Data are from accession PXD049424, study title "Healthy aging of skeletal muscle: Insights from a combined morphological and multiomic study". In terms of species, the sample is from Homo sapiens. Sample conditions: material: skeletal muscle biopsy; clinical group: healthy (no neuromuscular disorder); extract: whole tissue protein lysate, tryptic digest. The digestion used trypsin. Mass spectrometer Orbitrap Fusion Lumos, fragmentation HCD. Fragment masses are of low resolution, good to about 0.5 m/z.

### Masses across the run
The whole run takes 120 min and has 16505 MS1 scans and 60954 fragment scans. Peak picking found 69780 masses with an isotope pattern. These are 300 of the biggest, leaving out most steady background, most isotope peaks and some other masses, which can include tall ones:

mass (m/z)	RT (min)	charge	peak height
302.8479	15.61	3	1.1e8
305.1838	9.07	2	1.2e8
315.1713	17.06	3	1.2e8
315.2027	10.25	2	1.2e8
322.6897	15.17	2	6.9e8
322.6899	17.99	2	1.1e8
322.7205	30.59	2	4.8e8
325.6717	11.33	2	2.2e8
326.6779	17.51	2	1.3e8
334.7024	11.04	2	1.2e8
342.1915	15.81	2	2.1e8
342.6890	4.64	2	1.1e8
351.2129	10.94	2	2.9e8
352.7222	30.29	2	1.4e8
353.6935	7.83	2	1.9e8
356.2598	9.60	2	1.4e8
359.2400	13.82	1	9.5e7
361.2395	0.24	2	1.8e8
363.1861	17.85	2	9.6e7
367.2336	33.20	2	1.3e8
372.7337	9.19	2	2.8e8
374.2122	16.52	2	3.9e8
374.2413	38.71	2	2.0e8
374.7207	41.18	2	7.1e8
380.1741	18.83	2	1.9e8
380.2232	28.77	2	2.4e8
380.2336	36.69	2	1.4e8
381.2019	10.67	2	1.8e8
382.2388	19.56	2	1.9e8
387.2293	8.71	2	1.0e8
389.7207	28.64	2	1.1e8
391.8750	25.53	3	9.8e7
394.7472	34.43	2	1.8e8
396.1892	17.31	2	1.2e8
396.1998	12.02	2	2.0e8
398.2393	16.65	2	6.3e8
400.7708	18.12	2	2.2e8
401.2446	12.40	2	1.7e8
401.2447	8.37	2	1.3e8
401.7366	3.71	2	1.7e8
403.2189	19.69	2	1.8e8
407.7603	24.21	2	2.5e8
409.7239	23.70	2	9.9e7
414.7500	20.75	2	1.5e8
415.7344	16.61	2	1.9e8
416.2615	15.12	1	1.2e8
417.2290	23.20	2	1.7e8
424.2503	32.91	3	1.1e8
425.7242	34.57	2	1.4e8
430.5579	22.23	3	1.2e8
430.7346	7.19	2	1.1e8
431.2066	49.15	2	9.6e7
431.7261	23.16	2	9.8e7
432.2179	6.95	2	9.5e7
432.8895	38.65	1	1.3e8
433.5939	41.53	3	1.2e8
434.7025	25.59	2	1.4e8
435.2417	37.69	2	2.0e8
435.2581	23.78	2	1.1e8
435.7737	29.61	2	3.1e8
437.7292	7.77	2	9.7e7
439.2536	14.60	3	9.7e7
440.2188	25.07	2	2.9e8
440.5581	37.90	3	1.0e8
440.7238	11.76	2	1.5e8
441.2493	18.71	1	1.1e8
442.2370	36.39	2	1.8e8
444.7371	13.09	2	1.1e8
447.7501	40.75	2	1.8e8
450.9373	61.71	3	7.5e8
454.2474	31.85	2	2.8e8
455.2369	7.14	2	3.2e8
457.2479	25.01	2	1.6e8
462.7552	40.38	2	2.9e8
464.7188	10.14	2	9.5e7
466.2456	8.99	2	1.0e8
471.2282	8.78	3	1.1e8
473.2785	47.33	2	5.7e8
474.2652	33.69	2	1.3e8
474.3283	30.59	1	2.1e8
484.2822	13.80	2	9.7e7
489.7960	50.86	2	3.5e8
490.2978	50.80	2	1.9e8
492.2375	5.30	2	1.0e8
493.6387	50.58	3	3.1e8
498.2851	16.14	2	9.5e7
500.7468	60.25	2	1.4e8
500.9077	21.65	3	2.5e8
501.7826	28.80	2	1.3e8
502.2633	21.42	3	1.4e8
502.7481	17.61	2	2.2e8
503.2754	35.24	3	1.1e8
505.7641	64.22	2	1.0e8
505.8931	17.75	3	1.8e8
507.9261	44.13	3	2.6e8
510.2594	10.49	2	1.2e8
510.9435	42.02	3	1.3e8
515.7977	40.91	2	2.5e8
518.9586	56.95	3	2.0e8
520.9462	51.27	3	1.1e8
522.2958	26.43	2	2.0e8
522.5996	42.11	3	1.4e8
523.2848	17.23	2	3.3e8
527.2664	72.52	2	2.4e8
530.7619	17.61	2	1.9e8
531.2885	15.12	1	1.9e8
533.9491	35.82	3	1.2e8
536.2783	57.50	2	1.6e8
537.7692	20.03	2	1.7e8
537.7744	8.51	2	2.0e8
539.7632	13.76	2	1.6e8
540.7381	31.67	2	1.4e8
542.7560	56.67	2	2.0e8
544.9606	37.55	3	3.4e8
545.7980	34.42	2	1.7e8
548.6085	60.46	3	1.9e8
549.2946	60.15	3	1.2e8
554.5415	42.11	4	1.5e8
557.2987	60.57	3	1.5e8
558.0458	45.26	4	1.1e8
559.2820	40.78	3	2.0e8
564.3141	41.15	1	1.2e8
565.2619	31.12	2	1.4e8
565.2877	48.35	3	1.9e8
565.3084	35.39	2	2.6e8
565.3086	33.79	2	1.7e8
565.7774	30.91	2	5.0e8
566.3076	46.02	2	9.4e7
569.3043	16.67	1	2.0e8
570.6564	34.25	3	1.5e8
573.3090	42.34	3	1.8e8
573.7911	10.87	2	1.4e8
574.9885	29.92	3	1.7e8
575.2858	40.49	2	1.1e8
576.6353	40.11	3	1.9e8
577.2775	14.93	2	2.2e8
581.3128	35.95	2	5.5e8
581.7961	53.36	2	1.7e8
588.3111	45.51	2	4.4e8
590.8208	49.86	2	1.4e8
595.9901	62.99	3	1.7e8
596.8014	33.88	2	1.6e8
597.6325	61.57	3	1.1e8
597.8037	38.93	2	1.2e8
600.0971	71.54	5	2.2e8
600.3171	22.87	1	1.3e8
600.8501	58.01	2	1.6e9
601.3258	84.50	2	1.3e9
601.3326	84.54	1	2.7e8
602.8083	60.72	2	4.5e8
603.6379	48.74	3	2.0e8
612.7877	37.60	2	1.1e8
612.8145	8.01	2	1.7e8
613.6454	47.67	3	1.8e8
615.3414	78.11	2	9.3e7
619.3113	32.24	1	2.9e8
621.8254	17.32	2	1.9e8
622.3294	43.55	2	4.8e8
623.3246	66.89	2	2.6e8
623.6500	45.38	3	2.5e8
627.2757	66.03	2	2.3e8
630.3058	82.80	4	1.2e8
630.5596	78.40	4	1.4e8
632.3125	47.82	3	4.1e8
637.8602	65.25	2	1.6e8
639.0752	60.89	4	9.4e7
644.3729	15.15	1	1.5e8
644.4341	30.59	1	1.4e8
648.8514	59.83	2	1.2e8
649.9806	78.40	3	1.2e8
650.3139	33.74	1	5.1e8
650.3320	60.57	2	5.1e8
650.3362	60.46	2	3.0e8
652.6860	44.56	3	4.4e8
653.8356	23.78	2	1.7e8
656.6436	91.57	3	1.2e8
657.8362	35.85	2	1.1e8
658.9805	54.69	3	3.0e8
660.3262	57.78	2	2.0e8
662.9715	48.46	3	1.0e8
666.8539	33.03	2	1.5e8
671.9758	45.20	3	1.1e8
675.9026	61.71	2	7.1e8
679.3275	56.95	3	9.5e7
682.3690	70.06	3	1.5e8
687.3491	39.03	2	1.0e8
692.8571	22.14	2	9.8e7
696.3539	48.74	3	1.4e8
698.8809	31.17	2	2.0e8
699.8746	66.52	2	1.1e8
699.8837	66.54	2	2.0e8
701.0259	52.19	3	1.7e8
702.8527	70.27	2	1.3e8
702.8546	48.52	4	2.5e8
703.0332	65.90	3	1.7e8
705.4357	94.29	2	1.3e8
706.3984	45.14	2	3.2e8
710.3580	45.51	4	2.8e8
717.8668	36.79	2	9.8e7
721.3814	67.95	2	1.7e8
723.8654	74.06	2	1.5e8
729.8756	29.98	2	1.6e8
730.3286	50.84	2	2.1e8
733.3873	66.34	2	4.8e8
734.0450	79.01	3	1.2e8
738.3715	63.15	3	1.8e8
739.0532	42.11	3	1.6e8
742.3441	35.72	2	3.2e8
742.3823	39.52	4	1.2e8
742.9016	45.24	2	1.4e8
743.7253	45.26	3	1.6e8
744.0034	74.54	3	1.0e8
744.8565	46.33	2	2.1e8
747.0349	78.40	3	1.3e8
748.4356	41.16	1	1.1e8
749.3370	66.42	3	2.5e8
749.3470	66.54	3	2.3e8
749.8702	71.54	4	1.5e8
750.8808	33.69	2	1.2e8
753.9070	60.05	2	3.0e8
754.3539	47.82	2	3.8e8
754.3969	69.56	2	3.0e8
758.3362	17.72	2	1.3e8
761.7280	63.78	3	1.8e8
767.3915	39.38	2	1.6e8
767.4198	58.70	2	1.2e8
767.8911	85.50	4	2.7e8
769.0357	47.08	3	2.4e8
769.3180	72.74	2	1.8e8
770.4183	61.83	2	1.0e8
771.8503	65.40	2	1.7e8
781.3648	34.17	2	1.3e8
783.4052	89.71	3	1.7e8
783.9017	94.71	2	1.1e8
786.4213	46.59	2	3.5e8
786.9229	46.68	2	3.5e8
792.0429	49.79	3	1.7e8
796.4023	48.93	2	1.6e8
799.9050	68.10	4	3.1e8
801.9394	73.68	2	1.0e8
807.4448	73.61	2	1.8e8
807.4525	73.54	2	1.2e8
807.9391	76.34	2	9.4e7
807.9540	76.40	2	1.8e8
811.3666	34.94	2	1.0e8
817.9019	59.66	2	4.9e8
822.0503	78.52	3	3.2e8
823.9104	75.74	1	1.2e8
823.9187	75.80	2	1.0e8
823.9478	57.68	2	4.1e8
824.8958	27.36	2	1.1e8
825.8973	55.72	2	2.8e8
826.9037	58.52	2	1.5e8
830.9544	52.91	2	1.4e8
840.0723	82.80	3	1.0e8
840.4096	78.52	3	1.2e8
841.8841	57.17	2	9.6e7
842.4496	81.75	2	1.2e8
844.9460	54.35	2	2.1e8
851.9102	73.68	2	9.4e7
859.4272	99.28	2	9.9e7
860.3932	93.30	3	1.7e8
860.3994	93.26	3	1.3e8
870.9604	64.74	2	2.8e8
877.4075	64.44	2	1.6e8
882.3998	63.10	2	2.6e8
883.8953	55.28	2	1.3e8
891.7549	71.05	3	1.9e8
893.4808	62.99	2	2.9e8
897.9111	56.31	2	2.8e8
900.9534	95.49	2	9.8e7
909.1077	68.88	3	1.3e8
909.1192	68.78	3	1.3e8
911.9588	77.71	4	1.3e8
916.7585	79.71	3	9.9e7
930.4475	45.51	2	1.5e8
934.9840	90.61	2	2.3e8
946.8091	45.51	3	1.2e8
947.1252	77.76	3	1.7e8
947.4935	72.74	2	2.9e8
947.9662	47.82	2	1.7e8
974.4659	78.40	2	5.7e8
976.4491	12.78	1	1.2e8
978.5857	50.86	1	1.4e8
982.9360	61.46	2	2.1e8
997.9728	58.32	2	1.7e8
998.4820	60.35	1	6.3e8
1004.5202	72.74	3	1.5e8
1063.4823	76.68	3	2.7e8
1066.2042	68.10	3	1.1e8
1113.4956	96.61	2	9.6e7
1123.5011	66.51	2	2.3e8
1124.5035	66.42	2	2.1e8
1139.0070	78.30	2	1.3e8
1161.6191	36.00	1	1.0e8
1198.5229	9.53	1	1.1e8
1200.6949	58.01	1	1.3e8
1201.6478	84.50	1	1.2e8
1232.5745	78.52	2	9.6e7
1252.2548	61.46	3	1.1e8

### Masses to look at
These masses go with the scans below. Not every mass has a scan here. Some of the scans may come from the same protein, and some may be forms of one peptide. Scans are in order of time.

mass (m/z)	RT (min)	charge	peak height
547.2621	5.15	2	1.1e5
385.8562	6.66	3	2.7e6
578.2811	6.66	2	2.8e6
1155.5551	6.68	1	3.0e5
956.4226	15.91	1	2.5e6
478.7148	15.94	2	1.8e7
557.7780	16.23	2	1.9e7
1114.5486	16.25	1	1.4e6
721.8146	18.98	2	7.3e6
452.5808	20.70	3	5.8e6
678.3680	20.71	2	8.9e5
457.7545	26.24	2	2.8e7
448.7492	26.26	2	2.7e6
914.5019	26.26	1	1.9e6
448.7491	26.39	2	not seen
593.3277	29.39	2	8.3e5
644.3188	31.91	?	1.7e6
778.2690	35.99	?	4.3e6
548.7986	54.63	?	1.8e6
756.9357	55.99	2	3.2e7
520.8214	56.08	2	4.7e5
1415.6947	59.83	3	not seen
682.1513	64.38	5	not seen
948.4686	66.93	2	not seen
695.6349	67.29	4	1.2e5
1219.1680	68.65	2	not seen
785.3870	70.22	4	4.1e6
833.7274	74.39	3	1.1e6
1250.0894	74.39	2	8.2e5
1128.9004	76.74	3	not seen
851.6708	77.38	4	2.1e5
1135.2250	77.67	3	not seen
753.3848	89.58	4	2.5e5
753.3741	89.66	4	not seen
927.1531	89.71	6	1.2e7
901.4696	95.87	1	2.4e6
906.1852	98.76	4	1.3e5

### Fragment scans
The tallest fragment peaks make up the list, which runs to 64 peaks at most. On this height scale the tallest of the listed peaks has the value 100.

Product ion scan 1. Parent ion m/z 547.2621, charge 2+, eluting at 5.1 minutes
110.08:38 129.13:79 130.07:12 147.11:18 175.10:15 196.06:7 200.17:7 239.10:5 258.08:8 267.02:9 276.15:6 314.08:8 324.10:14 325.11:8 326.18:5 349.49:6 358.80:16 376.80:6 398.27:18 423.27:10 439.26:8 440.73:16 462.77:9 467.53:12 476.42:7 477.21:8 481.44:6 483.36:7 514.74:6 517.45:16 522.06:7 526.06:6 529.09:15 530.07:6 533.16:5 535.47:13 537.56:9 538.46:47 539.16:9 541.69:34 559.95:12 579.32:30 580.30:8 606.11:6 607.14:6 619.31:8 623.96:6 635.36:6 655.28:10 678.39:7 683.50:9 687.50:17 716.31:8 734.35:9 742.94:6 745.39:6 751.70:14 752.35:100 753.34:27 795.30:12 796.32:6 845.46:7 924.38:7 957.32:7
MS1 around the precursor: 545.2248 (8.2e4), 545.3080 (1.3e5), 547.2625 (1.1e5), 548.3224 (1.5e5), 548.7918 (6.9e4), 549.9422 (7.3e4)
Peptide candidates: {"[+27.9949]-NAKPSEYEK": "highly likely, 85%"}
Fragment assignments: y1 (147.11), y2 (276.15), y6 (752.35), y6^2+ (376.80), y7^2+ (440.73), y8^2+ (476.42), b5 (526.06), y1-18 (129.13), y2-18 (258.08), y6-18 (734.35), b2-18 (196.06), b3-18 (324.10), a3 (314.08), y3 or b4 (439.26), y5 or b6 (655.28), prec-18^2+ (538.46), y6 iso1 (753.34)

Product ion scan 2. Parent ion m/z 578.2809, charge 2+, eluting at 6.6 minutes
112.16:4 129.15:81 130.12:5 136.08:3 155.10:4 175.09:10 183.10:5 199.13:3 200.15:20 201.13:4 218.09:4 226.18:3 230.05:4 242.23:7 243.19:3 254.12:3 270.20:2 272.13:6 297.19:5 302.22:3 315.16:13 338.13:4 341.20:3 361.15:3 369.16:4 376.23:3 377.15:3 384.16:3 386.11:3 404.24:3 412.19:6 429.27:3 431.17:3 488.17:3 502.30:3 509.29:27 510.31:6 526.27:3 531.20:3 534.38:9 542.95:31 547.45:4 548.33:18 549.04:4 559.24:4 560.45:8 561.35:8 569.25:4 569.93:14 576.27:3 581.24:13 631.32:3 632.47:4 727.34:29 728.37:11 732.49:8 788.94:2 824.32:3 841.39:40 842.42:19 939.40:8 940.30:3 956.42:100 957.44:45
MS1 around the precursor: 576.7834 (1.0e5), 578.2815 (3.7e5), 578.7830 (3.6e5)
Peptide candidates: {"AKDNFAGNYR": "almost certain, 99%"}
Fragment assignments: y1 (175.09), y2 (338.13), y4 (509.29), y6 (727.34), y7 (841.39), y8 (956.42), y9^2+ (542.95), b2 (200.15), b3 (315.16), b4 (429.27), b5 (576.27), y7-17 (824.32), y8-17 (939.40), b2-17 (183.10), b3-18 (297.19), b4-17 (412.19), b5-17 (559.24), a5 (548.33), prec-18^2+ (569.25), Y immonium (136.08), y4 iso1 (510.31), y6 iso1 (728.37), y7 iso1 (842.42), y8-17 iso1 (940.30), y8 iso1 (957.44)

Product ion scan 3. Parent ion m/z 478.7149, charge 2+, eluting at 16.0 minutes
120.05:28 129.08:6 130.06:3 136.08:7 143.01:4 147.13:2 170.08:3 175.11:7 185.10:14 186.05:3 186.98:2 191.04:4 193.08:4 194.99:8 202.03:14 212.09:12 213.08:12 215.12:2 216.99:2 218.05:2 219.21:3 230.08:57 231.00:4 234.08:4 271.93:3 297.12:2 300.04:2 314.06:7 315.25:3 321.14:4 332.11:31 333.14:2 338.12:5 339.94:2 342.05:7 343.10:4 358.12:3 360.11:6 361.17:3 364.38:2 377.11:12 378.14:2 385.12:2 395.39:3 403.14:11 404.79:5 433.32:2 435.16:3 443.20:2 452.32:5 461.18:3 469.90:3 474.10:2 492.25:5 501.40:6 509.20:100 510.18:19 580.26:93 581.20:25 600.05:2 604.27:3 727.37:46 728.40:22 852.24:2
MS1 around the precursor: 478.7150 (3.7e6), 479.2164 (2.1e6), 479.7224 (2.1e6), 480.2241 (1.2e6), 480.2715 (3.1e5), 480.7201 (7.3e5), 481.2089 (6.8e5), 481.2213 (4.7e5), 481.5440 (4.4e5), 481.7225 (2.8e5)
Against scan 2, this peptide measures about 199.13 Da lighter. The peaks in common include scan 2's y1, y2, y4 and y6. Moved by the same mass: scan 2's b4 to 230.08 (b2 here), b5 to 377.11 (b3 here).
Peptide candidates: {"DNFAGNYR": "almost certain, 99%"}
Fragment assignments: y1 (175.11), y2 (338.12), y3 (452.32), y4 (509.20), y5 (580.26), y6 (727.37), b2 (230.08), b3 (377.11), y2-17 (321.14), y3-17 (435.16), y4-17 (492.25), b2-18 (212.09), b2-17 (213.08), b3-17 (360.11), a2 (202.03), F immonium (120.05), Y immonium (136.08), b3 iso1 (378.14), y4 iso1 (510.18), y5 iso1 (581.20), y6 iso1 (728.40)

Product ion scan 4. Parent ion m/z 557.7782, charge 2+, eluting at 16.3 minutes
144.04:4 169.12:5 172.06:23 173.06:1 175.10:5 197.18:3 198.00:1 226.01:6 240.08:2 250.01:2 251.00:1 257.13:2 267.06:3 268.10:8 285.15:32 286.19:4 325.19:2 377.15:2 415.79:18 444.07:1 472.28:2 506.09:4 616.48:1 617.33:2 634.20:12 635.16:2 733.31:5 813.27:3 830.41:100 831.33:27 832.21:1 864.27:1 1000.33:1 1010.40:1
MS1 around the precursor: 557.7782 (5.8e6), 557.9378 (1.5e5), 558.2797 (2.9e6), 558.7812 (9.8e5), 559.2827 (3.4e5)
Peptide candidates: {"NGLPVQESDR": "almost certain, 99%"}
Fragment assignments: y1 (175.10), y3 (377.15), y4 (506.09), y5 (634.20), y6 (733.31), y7 (830.41), y7^2+ (415.79), y8^2+ (472.28), b2 (172.06), b3 (285.15), y7-17 (813.27), b3-18 (267.06), b3-17 (268.10), a2 (144.04), a3 (257.13), y5 iso1 (635.16), y7 iso1 (831.33)

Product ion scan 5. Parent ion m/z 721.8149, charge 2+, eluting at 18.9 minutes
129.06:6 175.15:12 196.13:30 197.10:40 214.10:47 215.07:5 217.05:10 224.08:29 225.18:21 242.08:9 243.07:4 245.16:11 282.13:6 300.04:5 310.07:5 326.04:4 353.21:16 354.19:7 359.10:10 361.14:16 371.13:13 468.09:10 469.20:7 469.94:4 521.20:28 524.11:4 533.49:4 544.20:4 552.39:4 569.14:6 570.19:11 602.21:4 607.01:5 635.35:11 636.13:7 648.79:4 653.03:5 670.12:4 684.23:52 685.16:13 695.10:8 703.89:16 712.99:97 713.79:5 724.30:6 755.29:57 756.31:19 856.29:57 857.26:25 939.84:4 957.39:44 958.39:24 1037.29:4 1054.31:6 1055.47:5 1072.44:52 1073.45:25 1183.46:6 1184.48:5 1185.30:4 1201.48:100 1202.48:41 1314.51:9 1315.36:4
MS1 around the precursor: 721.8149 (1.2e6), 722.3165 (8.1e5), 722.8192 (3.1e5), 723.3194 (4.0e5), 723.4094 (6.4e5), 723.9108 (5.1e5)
Peptide candidates: {"QLEDTTAYC[+57.0215]GER": "almost certain, 99%"}
Fragment assignments: y1 (175.15), y3 (361.14), y4 (521.20), y5 (684.23), y6 (755.29), y7 (856.29), y8 (957.39), y9 (1072.44), y10 (1201.48), y11 (1314.51), b2 (242.08), b3 (371.13), y9-18 (1054.31), y10-18 (1183.46), y11-18^2+ (648.79), b2-18 (224.08), b3-18 (353.21), b4-18 (468.09), b5-18 (569.14), b5-17 (570.19), a2 (214.10), prec-18^2+ (712.99), y5 iso1 (685.16), y6 iso1 (756.31), y7 iso1 (857.26), y8 iso1 (958.39), y9 iso1 (1073.45), y10 iso1 (1202.48), y11 iso1 (1315.36)

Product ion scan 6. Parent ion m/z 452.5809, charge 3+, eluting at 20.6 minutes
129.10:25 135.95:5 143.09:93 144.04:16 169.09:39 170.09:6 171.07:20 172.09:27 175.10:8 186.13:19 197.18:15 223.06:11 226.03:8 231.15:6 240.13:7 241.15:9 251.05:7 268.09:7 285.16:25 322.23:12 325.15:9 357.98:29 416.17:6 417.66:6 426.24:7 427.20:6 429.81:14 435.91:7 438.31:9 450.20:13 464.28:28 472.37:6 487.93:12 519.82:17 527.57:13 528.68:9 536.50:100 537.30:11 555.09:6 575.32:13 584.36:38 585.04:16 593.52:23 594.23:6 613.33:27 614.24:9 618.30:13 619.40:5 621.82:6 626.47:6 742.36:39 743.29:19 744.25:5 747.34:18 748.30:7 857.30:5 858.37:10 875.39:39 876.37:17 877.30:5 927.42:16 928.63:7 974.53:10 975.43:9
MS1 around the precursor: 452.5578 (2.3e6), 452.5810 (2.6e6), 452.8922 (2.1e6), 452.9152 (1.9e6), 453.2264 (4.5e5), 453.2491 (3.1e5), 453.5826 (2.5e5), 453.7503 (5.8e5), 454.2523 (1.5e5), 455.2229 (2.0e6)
Relative to scan 4, the neutral mass is about 241.18 Da heavier. Shared peaks include scan 4's b2 and b3. Moved by the same mass: scan 4's y1 to 416.17 (y3 here), y3 to 618.30 (y5 here), y4 to 747.34 (y6 here), y5 to 875.39 (y7 here), y6 to 974.53 (y8 here).
Peptide candidates: {"NGLPVQESDRLK": "almost certain, 99%"}
Fragment assignments: y3 (416.17), y5 (618.30), y6 (747.34), y7 (875.39), y7^2+ (438.31), y8 (974.53), y8^2+ (487.93), y9^2+ (536.50), y9^3+ (357.98), b2 (172.09), b3 (285.16), b3^2+ (143.09), y1-18 (129.10), b3-17 (268.09), b5-17 (464.28), y5 iso1 (619.40), y6 iso1 (748.30), y7 iso1 (876.37)

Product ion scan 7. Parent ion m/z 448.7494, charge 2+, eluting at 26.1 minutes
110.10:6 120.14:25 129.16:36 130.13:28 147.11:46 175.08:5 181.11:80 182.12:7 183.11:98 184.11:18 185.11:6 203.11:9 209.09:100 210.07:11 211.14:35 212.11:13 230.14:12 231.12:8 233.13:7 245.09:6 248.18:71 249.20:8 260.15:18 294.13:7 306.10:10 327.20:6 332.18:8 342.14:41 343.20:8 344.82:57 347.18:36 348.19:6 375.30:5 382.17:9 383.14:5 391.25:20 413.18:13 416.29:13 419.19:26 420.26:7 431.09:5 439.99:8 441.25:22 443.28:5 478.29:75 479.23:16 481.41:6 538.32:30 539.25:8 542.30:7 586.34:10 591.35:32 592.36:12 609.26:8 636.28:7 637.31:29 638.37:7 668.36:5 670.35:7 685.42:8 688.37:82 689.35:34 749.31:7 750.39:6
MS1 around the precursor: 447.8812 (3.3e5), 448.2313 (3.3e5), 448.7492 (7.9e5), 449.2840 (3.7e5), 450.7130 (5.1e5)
Peptide candidates: {"E[-18.0106]PPIMVTK": "highly likely, 90%"}
Fragment assignments: y1 (147.11), y2 (248.18), y3 (347.18), y4 (478.29), y5 (591.35), y6 (688.37), y6^2+ (344.82), b2 (209.09), b3 (306.10), b4 (419.19), b7 (750.39), y1-18 (129.16), y2-18 (230.14), y6-18 (670.35), a2 (181.11), a4 (391.25), prec-18^2+ (439.99), b4 iso1 (420.26), y4 iso1 (479.23), y5 iso1 (592.36), y6 iso1 (689.35)

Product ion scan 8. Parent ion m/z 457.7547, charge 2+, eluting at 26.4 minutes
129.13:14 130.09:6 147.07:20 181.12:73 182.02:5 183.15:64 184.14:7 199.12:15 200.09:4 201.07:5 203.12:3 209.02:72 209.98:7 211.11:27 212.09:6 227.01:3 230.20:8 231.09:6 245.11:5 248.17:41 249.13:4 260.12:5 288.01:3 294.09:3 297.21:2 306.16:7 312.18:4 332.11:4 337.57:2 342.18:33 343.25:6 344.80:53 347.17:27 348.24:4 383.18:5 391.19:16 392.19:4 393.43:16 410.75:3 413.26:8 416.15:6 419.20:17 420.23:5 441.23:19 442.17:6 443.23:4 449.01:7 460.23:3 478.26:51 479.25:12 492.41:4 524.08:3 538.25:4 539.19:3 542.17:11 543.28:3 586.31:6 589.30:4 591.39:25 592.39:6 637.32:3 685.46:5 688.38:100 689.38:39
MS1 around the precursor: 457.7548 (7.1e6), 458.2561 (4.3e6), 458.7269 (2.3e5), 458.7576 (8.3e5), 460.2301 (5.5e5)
Relative to scan 7, this peptide measures about 18.01 Da heavier. Recurring here: that scan's y1, y2, y3, y4, y5, y6 and y6^2+. Shifted by that mass: scan 7's b2 to 227.01.
Peptide candidates: {"EPPIMVTK": "almost certain, 99%"}
Fragment assignments: y1 (147.07), y2 (248.17), y3 (347.17), y4 (478.26), y5 (591.39), y6 (688.38), y6^2+ (344.80), y7^2+ (393.43), b2 (227.01), y1-18 (129.13), y2-18 (230.20), y4-18 (460.23), b2-18 (209.02), b3-18 (306.16), b4-18 (419.20), a2 (199.12), b4-18 iso1 (420.23), y4 iso1 (479.25), y5 iso1 (592.39), y6 iso1 (689.38)

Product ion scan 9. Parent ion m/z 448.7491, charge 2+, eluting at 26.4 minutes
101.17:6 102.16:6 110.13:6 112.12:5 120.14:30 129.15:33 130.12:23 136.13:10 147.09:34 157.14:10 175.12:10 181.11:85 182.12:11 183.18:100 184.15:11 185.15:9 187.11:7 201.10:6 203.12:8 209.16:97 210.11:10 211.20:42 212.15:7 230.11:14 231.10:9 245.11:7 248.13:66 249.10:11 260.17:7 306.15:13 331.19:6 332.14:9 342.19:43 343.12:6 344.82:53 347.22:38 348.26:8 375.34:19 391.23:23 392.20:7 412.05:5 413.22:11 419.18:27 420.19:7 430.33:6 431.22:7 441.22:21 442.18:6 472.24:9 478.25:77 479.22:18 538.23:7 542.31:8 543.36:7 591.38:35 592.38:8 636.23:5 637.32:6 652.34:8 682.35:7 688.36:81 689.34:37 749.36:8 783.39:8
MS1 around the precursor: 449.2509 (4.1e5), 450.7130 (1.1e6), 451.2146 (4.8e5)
Same precursor as scan 7 and at about the same time. Recurring here: scan 7's b4, y1, y2, y3, y4, y5, y6 and y6^2+.
Peptide candidates: {"E[-18.0106]PPIMVTK": "highly likely, 90%"}
Fragment assignments: y1 (147.09), y2 (248.13), y3 (347.22), y4 (478.25), y5 (591.38), y6 (688.36), y6^2+ (344.82), b2 (209.16), b3 (306.15), b4 (419.18), y1-18 (129.15), y2-18 (230.11), a2 (181.11), a4 (391.23), b4 iso1 (420.19), y4 iso1 (479.22), y5 iso1 (592.38), y6 iso1 (689.34)

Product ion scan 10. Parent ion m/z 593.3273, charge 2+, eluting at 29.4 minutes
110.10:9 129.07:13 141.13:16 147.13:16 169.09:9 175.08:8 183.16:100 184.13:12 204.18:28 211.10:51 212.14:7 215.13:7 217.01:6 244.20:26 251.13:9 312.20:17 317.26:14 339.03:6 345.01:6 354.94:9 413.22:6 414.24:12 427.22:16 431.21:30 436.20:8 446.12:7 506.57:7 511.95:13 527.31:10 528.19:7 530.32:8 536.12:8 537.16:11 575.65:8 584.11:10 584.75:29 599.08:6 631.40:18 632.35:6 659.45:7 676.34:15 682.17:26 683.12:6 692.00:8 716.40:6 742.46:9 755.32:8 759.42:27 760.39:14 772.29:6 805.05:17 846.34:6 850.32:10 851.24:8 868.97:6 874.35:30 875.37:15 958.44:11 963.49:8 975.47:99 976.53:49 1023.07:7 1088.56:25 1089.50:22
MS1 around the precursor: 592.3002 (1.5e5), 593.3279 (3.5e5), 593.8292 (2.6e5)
Peptide candidates: {"PLTDQTVNLGK": "almost certain, 99%"}
Fragment assignments: y1 (147.13), y2 (204.18), y3 (317.26), y4 (431.21), y5 (530.32), y6 (631.40), y7 (759.42), y8 (874.35), y9 (975.47), y10 (1088.56), b2 (211.10), b3 (312.20), b4 (427.22), b7 (755.32), y1-18 (129.07), y4-18 (413.22), y4-17 (414.24), y9-17 (958.44), b5-18 (537.16), a2 (183.16), a5 (527.31), y6 iso1 (632.35), y7 iso1 (760.39), y8 iso1 (875.37), y9 iso1 (976.53), y10 iso1 (1089.50)

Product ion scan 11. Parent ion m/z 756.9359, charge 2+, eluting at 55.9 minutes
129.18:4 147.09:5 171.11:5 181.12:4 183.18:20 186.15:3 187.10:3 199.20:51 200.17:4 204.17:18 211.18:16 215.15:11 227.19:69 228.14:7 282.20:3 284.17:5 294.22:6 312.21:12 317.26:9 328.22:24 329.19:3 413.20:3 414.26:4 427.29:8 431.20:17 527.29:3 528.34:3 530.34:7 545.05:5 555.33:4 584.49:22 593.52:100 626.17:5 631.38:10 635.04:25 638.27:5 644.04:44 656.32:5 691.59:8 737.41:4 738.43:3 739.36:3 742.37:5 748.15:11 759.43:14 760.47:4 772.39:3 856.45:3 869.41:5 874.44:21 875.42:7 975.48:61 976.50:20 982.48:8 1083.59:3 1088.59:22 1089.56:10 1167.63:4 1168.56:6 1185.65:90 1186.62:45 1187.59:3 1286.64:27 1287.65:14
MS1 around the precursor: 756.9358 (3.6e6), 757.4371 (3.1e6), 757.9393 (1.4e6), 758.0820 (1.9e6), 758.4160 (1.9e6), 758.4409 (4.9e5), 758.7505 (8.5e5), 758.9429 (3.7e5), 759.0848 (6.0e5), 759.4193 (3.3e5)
Against scan 10, the neutral mass is about 327.22 Da heavier. Recurring here: scan 10's y3, y4, y5, y6, y7, y8, y9 and y10.
Peptide candidates: {"ILTPLTDQTVNLGK": "almost certain, 99%"}
Fragment assignments: y1 (147.09), y2 (204.17), y3 (317.26), y4 (431.20), y5 (530.34), y6 (631.38), y7 (759.43), y8 (874.44), y9 (975.48), y10 (1088.59), y10^2+ (545.05), y11 (1185.65), y11^2+ (593.52), y12 (1286.64), y12^2+ (644.04), b2 (227.19), b3 (328.22), y1-18 (129.18), y2-18 (186.15), y2-17 (187.10), y4-18 (413.20), y4-17 (414.26), y7-17 (742.37), y8-18 (856.45), y11-18 (1167.63), y11-18^2+ (584.49), y12-18^2+ (635.04), b7-17 (737.41), a2 (199.20), prec-18^2+ (748.15), y7 iso1 (760.47), y8 iso1 (875.42), y9 iso1 (976.50), y10 iso1 (1089.56), y11 iso1 (1186.62), y12 iso1 (1287.65)

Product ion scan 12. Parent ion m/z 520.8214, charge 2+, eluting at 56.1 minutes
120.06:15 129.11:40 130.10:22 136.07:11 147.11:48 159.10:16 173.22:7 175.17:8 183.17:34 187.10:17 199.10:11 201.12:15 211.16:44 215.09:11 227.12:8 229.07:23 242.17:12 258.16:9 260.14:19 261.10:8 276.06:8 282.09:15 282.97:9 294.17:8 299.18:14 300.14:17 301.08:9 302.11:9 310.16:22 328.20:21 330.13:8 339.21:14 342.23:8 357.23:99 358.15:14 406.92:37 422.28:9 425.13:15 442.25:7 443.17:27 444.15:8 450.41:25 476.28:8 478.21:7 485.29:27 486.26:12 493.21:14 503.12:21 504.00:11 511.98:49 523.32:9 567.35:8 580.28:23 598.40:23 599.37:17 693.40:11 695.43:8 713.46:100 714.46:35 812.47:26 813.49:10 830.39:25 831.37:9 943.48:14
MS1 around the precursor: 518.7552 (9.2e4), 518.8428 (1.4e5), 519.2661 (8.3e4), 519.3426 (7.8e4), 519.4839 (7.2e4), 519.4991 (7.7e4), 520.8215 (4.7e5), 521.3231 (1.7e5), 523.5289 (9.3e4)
Peptide candidates: {"[+27.9949]-LSVDLKPLK": "highly likely, 90%"}
Fragment assignments: y1 (147.11), y2 (260.14), y3 (357.23), y4 (485.29), y5 (598.40), y6 (713.46), y7 (812.47), y7^2+ (406.92), y8^2+ (450.41), b2 (229.07), b3 (328.20), b4 (443.17), y1-18 (129.11), y2-18 (242.17), y3-18 (339.21), y6-18 (695.43), b2-18 (211.16), b3-18 (310.16), b4-18 (425.13), a2 (201.12), a3 (300.14), prec-18^2+ (511.98), y3 iso1 (358.15), b4 iso1 (444.15), y6 iso1 (714.46), y7 iso1 (813.49)

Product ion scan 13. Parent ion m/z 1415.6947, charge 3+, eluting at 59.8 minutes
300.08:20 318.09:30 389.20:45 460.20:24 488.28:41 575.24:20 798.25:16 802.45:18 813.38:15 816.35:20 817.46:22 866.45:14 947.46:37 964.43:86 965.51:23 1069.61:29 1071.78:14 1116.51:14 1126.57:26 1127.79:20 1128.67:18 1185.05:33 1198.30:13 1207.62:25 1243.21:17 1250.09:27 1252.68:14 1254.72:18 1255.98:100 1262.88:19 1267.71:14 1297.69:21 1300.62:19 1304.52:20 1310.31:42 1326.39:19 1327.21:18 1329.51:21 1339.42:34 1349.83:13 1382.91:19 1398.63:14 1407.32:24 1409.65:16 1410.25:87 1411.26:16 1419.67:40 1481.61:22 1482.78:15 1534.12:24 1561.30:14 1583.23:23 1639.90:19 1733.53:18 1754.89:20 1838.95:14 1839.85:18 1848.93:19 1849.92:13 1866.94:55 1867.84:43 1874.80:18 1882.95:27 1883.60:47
Peptide candidates: {"TESYPDSSTLVIDIAERDDSGVYHINLKNEAGEAHASIK": "highly likely, 90%"}
Fragment assignments: y11 (1126.57), y12 (1254.72), y14 (1481.61), y15^2+ (798.25), y20^2+ (1069.61), y23^2+ (1262.88), y26^2+ (1419.67), y29^2+ (1583.23), y32^2+ (1733.53), y35^2+ (1882.95), y35^3+ (1255.98), y36^3+ (1310.31), y37^3+ (1339.42), b3 (318.09), b24^2+ (1326.39), b25^2+ (1382.91), b33^3+ (1207.62), b36^3+ (1300.62), b37^3+ (1329.51), b3-18 (300.08), y9-17 or y16^2+ (866.45), y22^2+ or y33^3+ (1185.05), prec-18^3+ (1409.65), y14 iso1 (1482.78)

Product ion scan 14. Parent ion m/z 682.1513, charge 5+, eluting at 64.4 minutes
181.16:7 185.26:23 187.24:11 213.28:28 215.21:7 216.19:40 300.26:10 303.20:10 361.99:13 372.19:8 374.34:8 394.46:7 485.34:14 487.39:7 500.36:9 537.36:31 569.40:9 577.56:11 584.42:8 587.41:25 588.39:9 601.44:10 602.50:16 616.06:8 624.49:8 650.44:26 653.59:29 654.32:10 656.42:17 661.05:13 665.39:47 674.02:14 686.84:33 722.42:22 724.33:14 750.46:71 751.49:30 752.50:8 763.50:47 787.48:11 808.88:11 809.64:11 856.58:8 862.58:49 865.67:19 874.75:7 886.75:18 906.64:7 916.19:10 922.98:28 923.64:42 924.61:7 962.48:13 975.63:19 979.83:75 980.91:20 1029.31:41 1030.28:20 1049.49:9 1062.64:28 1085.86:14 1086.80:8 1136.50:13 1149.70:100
Peptide candidates: {"IRTESYPDSSTLVIDIAERDDSGVYHINLK": "almost certain, 99%"}
Fragment assignments: y3 (374.34), y4 (487.39), y5 (624.49), y6 (787.48), y6^2+ (394.46), y15^2+ (865.67), y15^3+ (577.56), y16^3+ (616.06), y17^2+ (979.83), y17^3+ (653.59), y18^2+ (1029.31), y18^3+ (686.84), y19^2+ (1085.86), y19^3+ (724.33), b4 (500.36), b5 (587.41), b6 (750.46), b8 (962.48), b9 (1049.49), y15-18^2+ (856.58), a6 (722.42), y7 or y24^3+ (886.75), b10 or y20^2+ (1136.50), b5 iso1 (588.39), b6 iso1 (751.49)

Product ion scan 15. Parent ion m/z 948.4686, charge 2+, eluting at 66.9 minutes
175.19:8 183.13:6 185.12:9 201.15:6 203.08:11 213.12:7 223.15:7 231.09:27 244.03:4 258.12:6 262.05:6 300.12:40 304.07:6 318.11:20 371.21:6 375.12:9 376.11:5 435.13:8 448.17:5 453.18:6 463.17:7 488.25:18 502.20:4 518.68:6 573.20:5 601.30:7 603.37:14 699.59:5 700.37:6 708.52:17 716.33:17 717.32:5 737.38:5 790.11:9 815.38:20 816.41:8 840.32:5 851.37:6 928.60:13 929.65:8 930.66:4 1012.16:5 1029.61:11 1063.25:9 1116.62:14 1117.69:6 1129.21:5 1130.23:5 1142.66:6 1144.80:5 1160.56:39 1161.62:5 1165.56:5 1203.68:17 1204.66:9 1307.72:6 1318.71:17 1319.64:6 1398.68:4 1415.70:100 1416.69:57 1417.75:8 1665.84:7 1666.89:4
Peptide candidates: {"TESYPDSSTLVIDIAER": "almost certain, 99%"}
Fragment assignments: y1 (175.19), y2 (304.07), y3 (375.12), y4 (488.25), y5 (603.37), y6 (716.33), y7 (815.38), y8 (928.60), y9 (1029.61), y10 (1116.62), y11 (1203.68), y12 (1318.71), y13 (1415.70), y13^2+ (708.52), y14^2+ (790.11), y15 (1665.84), b2 (231.09), b3 (318.11), y13-17 (1398.68), b2-18 (213.12), b3-18 (300.12), b4-18 (463.17), a2 (203.08), a4 (453.18), y6 iso1 (717.32), y7 iso1 (816.41), y8 iso1 (929.65), y10 iso1 (1117.69), y11 iso1 (1204.66), y12 iso1 (1319.64), y13 iso1 (1416.69), y15 iso1 (1666.89)

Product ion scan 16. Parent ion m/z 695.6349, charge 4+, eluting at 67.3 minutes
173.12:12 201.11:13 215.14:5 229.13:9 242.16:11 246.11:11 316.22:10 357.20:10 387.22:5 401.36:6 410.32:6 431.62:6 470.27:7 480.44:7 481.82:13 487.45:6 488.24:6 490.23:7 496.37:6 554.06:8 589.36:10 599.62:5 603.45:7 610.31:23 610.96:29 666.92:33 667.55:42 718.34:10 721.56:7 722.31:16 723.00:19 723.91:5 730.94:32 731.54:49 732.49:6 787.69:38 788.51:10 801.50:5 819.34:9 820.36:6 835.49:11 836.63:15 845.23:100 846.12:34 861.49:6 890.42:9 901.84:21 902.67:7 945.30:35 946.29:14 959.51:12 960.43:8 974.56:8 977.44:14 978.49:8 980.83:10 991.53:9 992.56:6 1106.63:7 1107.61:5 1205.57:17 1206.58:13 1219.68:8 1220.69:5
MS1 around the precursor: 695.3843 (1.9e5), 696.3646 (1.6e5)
Peptide candidates: {"VDKFVETASIDIQ[+0.9840]IIDRPGPPQIVK": "less likely, 35%", "VDKFVETASIDIQIIDRPGPPQIVK via the M+1 peak": "less likely, 35%", "VDKFVETASIDIQIIDRPGPPQ[+0.9840]IVK": "less likely, 20%"}
Fragment assignments under the best match: y2 (246.11), y8 (835.49), y9 (991.53), y9^2+ (496.37), y10 (1106.63), y10^2+ (554.06), y11 (1219.68), y11^2+ (610.31), y12^2+ (666.92), y13^2+ (731.54), y14^2+ (787.69), y15^2+ (845.23), y16^2+ (901.84), y17^2+ (945.30), y18^2+ (980.83), b2 (215.14), b4 (490.23), b5 (589.36), b6 (718.34), b7 (819.34), b7^2+ (410.32), b8 (890.42), b9 (977.44), b11 (1205.57), b11^2+ (603.45), y2-17 (229.13), y4-17 (470.27), y9-17 (974.56), y15-18^2+ (836.63), b7-18 (801.50), b9-18 (959.51), b7 iso1 (820.36), b9 iso1 (978.49), y9 iso1 (992.56), y10 iso1 (1107.61), b11 iso1 (1206.58), y11 iso1 (1220.69)

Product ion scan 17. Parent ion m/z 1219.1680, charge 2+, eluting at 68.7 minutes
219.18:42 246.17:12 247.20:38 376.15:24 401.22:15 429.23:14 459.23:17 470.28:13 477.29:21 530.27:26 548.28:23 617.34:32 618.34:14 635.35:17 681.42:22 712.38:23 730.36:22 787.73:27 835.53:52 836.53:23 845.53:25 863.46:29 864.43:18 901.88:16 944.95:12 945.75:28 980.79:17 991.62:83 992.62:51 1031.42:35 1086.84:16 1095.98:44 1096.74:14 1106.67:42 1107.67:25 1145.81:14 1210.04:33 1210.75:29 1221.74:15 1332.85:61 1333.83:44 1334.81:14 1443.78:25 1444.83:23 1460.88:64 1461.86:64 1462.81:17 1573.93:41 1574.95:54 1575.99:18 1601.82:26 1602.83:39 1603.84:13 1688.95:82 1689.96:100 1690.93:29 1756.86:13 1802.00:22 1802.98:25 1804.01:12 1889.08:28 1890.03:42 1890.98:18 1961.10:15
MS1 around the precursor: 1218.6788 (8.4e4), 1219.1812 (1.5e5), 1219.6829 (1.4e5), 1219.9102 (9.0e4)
Peptide candidates: {"FVETASIDIQ[+0.9840]IIDRPGPPQIVK": "highly likely, 85%"}
Fragment assignments: y2 (246.17), y6 (681.42), y8 (835.53), y9 (991.62), y10 (1106.67), y12 (1332.85), y13 (1461.86), y14 (1574.95), y15 (1689.96), y17 (1890.03), y17^2+ (945.75), y18 (1961.10), y20^2+ (1095.98), y21^2+ (1145.81), b2 (247.20), b3 (376.15), b4 (477.29), b5 (548.28), b6 (635.35), b8 (863.46), b14 (1602.83), b16 (1756.86), y4-17 (470.28), y13-18 (1443.78), b4-18 (459.23), b5-18 (530.27), b6-18 (617.34), b7-18 (730.36), a2 (219.18), y15^2+ or b8-18 (845.53), prec-18^2+ (1210.04), b6-18 iso1 (618.34), y8 iso1 (836.53), b8 iso1 (864.43), y9 iso1 (992.62), y10 iso1 (1107.67), y12 iso1 (1333.83), y13 iso1 (1462.81), y14 iso1 (1575.99), b14 iso1 (1603.84), y15 iso1 (1690.93), y17 iso1 (1890.98)

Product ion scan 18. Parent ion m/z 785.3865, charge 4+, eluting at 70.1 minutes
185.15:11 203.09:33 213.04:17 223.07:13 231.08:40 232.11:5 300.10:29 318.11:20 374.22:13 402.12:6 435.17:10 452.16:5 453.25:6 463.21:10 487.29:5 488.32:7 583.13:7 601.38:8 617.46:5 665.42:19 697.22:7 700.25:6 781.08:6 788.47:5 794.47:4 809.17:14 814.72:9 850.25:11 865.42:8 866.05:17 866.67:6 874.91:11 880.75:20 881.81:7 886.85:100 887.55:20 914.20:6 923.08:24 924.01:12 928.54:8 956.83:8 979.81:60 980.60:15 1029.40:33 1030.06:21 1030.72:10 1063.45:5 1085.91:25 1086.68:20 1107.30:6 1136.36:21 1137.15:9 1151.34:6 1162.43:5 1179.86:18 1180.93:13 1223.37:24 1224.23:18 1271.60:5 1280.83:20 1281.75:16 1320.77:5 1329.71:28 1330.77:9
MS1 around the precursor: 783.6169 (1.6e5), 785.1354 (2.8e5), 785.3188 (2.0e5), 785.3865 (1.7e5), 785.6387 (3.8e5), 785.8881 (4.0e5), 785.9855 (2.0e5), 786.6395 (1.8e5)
Peptide candidates: {"TESYPDSSTLVIDIAERDDSGVYHINLK via the M+1 peak": "more likely than not, 65%", "TESYPDSSTLVIDIAERDDSGVYHIN[+0.9840]LK": "less likely, 15%"}
Fragment assignments under the best match: y3 (374.22), y4 (487.29), y9 (1030.72), y14^2+ (809.17), y15^2+ (865.42), y16^2+ (923.08), y17^2+ (979.81), y18^2+ (1029.40), y19^2+ (1085.91), y20^2+ (1136.36), y21^2+ (1179.86), y22^2+ (1223.37), y23^2+ (1280.83), b2 (231.08), b3 (318.11), y23-18^2+ (1271.60), b2-18 (213.04), b3-18 (300.10), b4-18 (463.21), b10-18 (1063.45), b11-18 (1162.43), a2 (203.09), a4 (453.25), y24^3+ or y7 (886.85)

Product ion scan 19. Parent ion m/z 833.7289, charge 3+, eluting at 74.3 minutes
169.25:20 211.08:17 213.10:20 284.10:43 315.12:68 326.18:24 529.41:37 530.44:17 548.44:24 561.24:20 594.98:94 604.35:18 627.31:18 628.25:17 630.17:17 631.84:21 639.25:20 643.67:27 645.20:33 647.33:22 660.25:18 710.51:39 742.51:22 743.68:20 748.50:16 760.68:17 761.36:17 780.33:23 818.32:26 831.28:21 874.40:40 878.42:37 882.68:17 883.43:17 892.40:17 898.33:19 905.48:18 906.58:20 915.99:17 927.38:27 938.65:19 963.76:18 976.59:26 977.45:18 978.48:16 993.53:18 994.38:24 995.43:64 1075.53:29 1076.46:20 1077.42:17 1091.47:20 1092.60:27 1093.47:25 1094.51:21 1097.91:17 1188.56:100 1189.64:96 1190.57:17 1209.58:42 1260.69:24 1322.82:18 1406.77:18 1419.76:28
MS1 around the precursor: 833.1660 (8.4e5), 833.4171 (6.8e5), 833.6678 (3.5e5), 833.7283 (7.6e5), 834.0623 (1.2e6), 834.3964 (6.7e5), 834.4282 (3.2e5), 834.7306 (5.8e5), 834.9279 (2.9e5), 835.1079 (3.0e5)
Peptide candidates: {"ALTEDEGDYVFAPDAYNVTLPAK": "highly likely, 90%"}
Fragment assignments: y3 (315.12), y5 (529.41), y7 (742.51), y8 (905.48), y9 (976.59), y10 (1091.47), y11 (1188.56), y11^2+ (594.98), y13 (1406.77), y16^2+ (892.40), b8 (831.28), b9 (994.38), b10-18 (1075.53), b12-18^2+ (647.33), b17-18^2+ (927.38), y5 iso1 (530.44), y9 iso1 (977.45), b10-18 iso1 (1076.46)

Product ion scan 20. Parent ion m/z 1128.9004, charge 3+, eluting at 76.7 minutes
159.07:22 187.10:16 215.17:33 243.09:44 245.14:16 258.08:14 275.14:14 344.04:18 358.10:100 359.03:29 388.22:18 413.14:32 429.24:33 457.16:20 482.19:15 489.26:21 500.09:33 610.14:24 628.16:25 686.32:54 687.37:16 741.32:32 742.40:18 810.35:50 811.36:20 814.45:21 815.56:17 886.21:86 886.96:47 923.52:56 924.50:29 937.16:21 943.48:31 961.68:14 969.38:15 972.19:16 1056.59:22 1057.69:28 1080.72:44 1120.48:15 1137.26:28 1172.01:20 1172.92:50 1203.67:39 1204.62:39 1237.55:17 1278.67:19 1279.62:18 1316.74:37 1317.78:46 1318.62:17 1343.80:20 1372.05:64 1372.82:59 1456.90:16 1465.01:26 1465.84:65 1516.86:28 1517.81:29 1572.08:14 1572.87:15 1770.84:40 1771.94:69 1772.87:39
Peptide candidates: unknown

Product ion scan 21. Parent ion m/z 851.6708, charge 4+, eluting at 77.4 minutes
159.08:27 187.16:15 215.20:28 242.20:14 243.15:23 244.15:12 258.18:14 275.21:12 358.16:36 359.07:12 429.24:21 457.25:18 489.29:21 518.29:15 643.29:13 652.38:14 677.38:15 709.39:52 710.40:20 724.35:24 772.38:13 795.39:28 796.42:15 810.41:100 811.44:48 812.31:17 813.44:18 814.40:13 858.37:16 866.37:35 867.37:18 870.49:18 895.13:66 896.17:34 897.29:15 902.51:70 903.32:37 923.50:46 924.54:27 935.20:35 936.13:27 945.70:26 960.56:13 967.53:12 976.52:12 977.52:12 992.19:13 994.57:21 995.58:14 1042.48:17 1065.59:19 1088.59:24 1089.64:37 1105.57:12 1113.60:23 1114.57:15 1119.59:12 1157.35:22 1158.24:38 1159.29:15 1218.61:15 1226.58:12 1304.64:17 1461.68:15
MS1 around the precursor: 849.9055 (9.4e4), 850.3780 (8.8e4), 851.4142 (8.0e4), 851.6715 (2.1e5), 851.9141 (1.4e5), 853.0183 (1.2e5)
Peptide candidates: {"IEDVWGENVALTWTPPKDDGN[+0.9840]AAITGYTIQK": "more likely than not, 65%", "IEDVWGENVALTWTPPKDDGNAAITGYTIQK via the M+1 peak": "less likely, 5%"}
Either deamidation, or the instrument picked a heavier isotope.
Fragment assignments under the best match: y2 (275.21), y4 (489.29), y5 (652.38), y6 (709.39), y7 (810.41), y8 (923.50), y9 (994.57), y10 (1065.59), y17^2+ (895.13), y20^2+ (1089.64), y25^3+ (902.51), b2 (243.15), b3 (358.16), b4 (457.25), b5 (643.29), b9 (1042.48), b10 (1113.60), b11 (1226.58), y2-17 (258.18), y9-18 (976.52), a2 (215.20), a4 (429.24), W immonium (159.08), b3 iso1 (359.07), y6 iso1 (710.40), y7 iso1 (811.44), y8 iso1 (924.54), y9 iso1 (995.58), b10 iso1 (1114.57)

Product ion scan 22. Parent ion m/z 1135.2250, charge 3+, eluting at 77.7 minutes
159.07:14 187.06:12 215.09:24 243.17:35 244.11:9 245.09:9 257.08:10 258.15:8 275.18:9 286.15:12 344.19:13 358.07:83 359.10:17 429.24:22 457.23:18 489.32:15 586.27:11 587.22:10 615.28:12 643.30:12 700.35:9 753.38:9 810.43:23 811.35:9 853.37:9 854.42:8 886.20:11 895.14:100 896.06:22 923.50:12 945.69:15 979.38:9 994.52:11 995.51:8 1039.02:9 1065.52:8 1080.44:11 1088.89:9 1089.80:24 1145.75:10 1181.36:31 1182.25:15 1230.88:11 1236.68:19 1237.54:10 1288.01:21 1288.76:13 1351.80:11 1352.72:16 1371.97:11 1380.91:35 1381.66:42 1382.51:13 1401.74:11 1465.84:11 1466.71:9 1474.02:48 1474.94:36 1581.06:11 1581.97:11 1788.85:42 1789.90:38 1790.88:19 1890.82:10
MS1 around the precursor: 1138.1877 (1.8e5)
Peptide candidates: {"IEDVWGEN[+0.9840]VALTWTPPKDDGNAAITGYTIQK": "more likely than not, 65%", "IEDVWGENVALTWTPPKDDGN[+0.9840]AAITGYTIQK": "less likely, 10%"}
Positional isomers that this scan does not fully resolve.
Fragment assignments under the best match: y2 (275.18), y4 (489.32), y7 (810.43), y8 (923.50), y9 (994.52), y10 (1065.52), y12 (1236.68), y13 (1351.80), y14 (1466.71), y17 (1788.85), y17^2+ (895.14), y18^2+ (945.69), y19^2+ (1039.02), y20^2+ (1088.89), y21^2+ (1145.75), y22^2+ (1181.36), y23^2+ (1230.88), y24^2+ (1288.01), y25^2+ (1352.72), y26^2+ (1381.66), y27^2+ (1474.02), b2 (243.17), b3 (358.07), b4 (457.23), b5 (643.30), b6 (700.35), y2-18 (257.08), y17-18^2+ (886.20), a2 (215.09), a4 (429.24), a5 (615.28), W immonium (159.07), b3 iso1 (359.10), y9 iso1 (995.51), y12 iso1 (1237.54), y17 iso1 (1789.90)

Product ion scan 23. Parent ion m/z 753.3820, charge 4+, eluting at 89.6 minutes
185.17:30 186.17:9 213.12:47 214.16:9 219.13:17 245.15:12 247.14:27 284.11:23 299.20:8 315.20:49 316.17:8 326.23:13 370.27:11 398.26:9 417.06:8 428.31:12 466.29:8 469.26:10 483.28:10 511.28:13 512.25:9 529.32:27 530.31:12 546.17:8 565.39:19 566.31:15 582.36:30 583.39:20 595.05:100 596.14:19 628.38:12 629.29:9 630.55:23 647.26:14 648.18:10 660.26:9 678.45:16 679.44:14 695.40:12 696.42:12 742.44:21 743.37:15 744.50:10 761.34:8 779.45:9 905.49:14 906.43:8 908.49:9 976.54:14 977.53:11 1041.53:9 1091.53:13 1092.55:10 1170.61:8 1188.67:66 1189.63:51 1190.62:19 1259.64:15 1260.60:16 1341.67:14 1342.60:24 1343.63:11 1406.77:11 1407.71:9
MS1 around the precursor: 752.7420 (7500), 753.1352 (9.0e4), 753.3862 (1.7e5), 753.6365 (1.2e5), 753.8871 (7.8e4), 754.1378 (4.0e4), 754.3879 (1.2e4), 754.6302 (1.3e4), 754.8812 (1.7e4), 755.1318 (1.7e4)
Relative to scan 19, the neutral mass is about 511.33 Da heavier. Shared peaks include that scan's y5, y7, y8, y9, y10, y11, y11^2+ and y13. Shifted by that mass: that scan's b8 to 1342.60 (b13 here).
Peptide candidates: {"LVIAN[+0.9840]ALTEDEGDYVFAPDAYNVTLPAK": "more likely than not, 75%", "LVIANALTEDEGDYVFAPDAYNVTLPAK via the M+1 peak": "less likely, 10%"}
Either deamidation, or the instrument picked a heavier isotope.
Fragment assignments under the best match: y3 (315.20), y4 (428.31), y5 (529.32), y6 (628.38), y7 (742.44), y8 (905.49), y9 (976.54), y10 (1091.53), y11 (1188.67), y11^2+ (595.05), y12 (1259.64), y12^2+ (630.55), y13 (1406.77), b2 (213.12), b3 (326.23), b10 (1041.53), b11 (1170.61), b13 (1342.60), y5-18 (511.28), b6-18 (565.39), b7-18 (678.45), b8-18 (779.45), b9-18 (908.49), a2 (185.17), y5 iso1 (530.31), y8 iso1 (906.43), y9 iso1 (977.53), y10 iso1 (1092.55), y11 iso1 (1189.63), b13 iso1 (1343.63), y13 iso1 (1407.71)

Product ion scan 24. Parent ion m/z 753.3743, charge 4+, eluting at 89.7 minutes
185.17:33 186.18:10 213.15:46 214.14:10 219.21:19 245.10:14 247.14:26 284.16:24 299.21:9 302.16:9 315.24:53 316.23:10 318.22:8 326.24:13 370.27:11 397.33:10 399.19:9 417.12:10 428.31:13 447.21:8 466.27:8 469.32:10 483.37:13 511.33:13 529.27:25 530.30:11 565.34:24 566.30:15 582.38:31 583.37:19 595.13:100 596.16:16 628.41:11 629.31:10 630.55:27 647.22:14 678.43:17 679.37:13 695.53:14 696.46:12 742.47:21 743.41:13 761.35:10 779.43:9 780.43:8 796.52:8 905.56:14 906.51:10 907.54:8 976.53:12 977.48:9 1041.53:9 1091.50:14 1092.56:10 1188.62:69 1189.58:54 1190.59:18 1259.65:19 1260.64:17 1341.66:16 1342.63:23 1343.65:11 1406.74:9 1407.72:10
Against scan 19, the neutral mass is about 511.30 Da heavier. Shared peaks include scan 19's y5, y7, y8, y9, y10, y11, y11^2+ and y13. Moved by the same mass: that scan's b8 to 1342.63 (b13 here).
Peptide candidates: {"LVIAN[+0.9840]ALTEDEGDYVFAPDAYNVTLPAK": "more likely than not, 80%", "LVIANALTEDEGDYVFAPDAYN[+0.9840]VTLPAK": "less likely, 5%"}
Positional isomers that this scan does not fully resolve.
Fragment assignments under the best match: y3 (315.24), y4 (428.31), y5 (529.27), y6 (628.41), y7 (742.47), y8 (905.56), y9 (976.53), y10 (1091.50), y11 (1188.62), y11^2+ (595.13), y12 (1259.65), y12^2+ (630.55), y13 (1406.74), b2 (213.15), b3 (326.24), b4 (397.33), b10 (1041.53), b13 (1342.63), y5-18 (511.33), b6-18 (565.34), b7-18 (678.43), b8-18 (779.43), a2 (185.17), y5 iso1 (530.30), y7 iso1 (743.41), y8 iso1 (906.51), y9 iso1 (977.48), y10 iso1 (1092.56), y11 iso1 (1189.58), y12 iso1 (1260.64), b13 iso1 (1343.65)

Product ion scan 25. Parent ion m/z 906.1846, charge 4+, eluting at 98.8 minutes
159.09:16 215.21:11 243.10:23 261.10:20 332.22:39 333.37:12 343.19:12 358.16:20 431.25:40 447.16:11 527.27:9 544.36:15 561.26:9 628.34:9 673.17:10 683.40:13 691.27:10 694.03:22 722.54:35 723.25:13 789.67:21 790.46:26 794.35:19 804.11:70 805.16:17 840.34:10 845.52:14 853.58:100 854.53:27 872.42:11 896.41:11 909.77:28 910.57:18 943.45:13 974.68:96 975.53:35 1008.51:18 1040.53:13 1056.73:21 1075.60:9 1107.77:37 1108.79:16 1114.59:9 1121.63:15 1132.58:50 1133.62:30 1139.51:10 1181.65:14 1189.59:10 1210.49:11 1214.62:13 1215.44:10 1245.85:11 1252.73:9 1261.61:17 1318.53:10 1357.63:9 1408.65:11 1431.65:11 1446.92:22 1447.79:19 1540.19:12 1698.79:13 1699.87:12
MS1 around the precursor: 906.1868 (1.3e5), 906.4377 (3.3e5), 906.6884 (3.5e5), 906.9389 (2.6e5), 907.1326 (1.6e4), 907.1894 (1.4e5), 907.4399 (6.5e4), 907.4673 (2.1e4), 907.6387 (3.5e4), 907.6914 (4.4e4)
Peptide candidates: {"WRPPDHIGAAGLDGYVLEYCFEGTEDWIVANK": "almost certain, 99%"}
Fragment assignments: y2 (261.10), y3 (332.22), y4 (431.25), y5 (544.36), y7 (845.52), y9 (1075.60), y10 (1132.58), y11 (1261.61), y12 (1408.65), y17^2+ (1008.51), b2 (343.19), b13^2+ (694.03), b14^2+ (722.54), b15^2+ (804.11), b16^2+ (853.58), b20^2+ (1107.77), b22^2+ (1245.85), b26^2+ (1446.92), b27^2+ (1540.19), y2-18 (243.10), y5-17 (527.27), y10-18 (1114.59), b18^2+ or y8 (974.68), W immonium (159.09), y10 iso1 (1133.62)

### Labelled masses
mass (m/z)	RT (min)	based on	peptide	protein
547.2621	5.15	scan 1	[+27.9949]-NAKPSEYEK	MYBPC1
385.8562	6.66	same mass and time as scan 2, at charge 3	AKDNFAGNYR	MYBPC1
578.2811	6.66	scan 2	AKDNFAGNYR	MYBPC1
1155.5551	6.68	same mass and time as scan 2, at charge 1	AKDNFAGNYR	MYBPC1
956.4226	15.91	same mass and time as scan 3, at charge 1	DNFAGNYR	MYBPC1
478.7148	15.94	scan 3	DNFAGNYR	MYBPC1
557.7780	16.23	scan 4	NGLPVQESDR	MYBPC1
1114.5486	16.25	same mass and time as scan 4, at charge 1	NGLPVQESDR	MYBPC1
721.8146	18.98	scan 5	QLEDTTAYC[+57.0215]GER	MYBPC1
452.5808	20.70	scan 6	NGLPVQESDRLK	MYBPC1
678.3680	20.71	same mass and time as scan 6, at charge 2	NGLPVQESDRLK	MYBPC1
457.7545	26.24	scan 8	EPPIMVTK	MYBPC1
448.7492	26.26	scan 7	E[-18.0106]PPIMVTK	MYBPC1
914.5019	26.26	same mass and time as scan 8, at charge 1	EPPIMVTK	MYBPC1
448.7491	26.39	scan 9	E[-18.0106]PPIMVTK	MYBPC1
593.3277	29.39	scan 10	PLTDQTVNLGK	MYBPC1
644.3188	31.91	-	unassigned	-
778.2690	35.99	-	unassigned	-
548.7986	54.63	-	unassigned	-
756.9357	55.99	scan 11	ILTPLTDQTVNLGK	MYBPC1
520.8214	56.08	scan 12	[+27.9949]-LSVDLKPLK	MYBPC1
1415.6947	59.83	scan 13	TESYPDSSTLVIDIAERDDSGVYHINLKNEAGEAHASIK	MYBPC1
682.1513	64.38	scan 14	IRTESYPDSSTLVIDIAERDDSGVYHINLK	MYBPC1
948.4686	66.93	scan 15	TESYPDSSTLVIDIAER	MYBPC1
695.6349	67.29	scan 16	VDKFVETASIDIQ[+0.9840]IIDRPGPPQIVK (modification uncertain)	MYBPC1
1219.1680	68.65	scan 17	FVETASIDIQ[+0.9840]IIDRPGPPQIVK	MYBPC1
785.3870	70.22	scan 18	TESYPDSSTLVIDIAERDDSGVYHINLK via the M+1 peak (uncertain)	MYBPC1, if the peptide is right
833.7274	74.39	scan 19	ALTEDEGDYVFAPDAYNVTLPAK	MYBPC1
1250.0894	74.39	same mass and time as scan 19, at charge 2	ALTEDEGDYVFAPDAYNVTLPAK	MYBPC1
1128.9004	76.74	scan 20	unassigned	-
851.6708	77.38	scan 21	IEDVWGENVALTWTPPKDDGN[+0.9840]AAITGYTIQK (uncertain)	MYBPC1, if the peptide is right
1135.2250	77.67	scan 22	IEDVWGEN[+0.9840]VALTWTPPKDDGNAAITGYTIQK (uncertain)	MYBPC1, if the peptide is right
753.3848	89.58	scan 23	LVIAN[+0.9840]ALTEDEGDYVFAPDAYNVTLPAK (uncertain)	MYBPC1
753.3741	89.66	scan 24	LVIAN[+0.9840]ALTEDEGDYVFAPDAYNVTLPAK (site uncertain)	MYBPC1
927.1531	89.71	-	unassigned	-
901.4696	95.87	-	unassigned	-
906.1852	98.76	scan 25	WRPPDHIGAAGLDGYVLEYCFEGTEDWIVANK	a variant or close relative of MYBPC1

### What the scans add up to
- Scans 1, 2, 3, 4, 5, 6, 7, 8, 9, 10, 11, 12, 13, 14, 15, 16, 17, 19, 23, 24 and 25: 18 peptides of Myosin-binding protein C, slow-type (MYBPC1, Q00872) or of its close relatives. Scans 18, 21 and 22 may belong here too.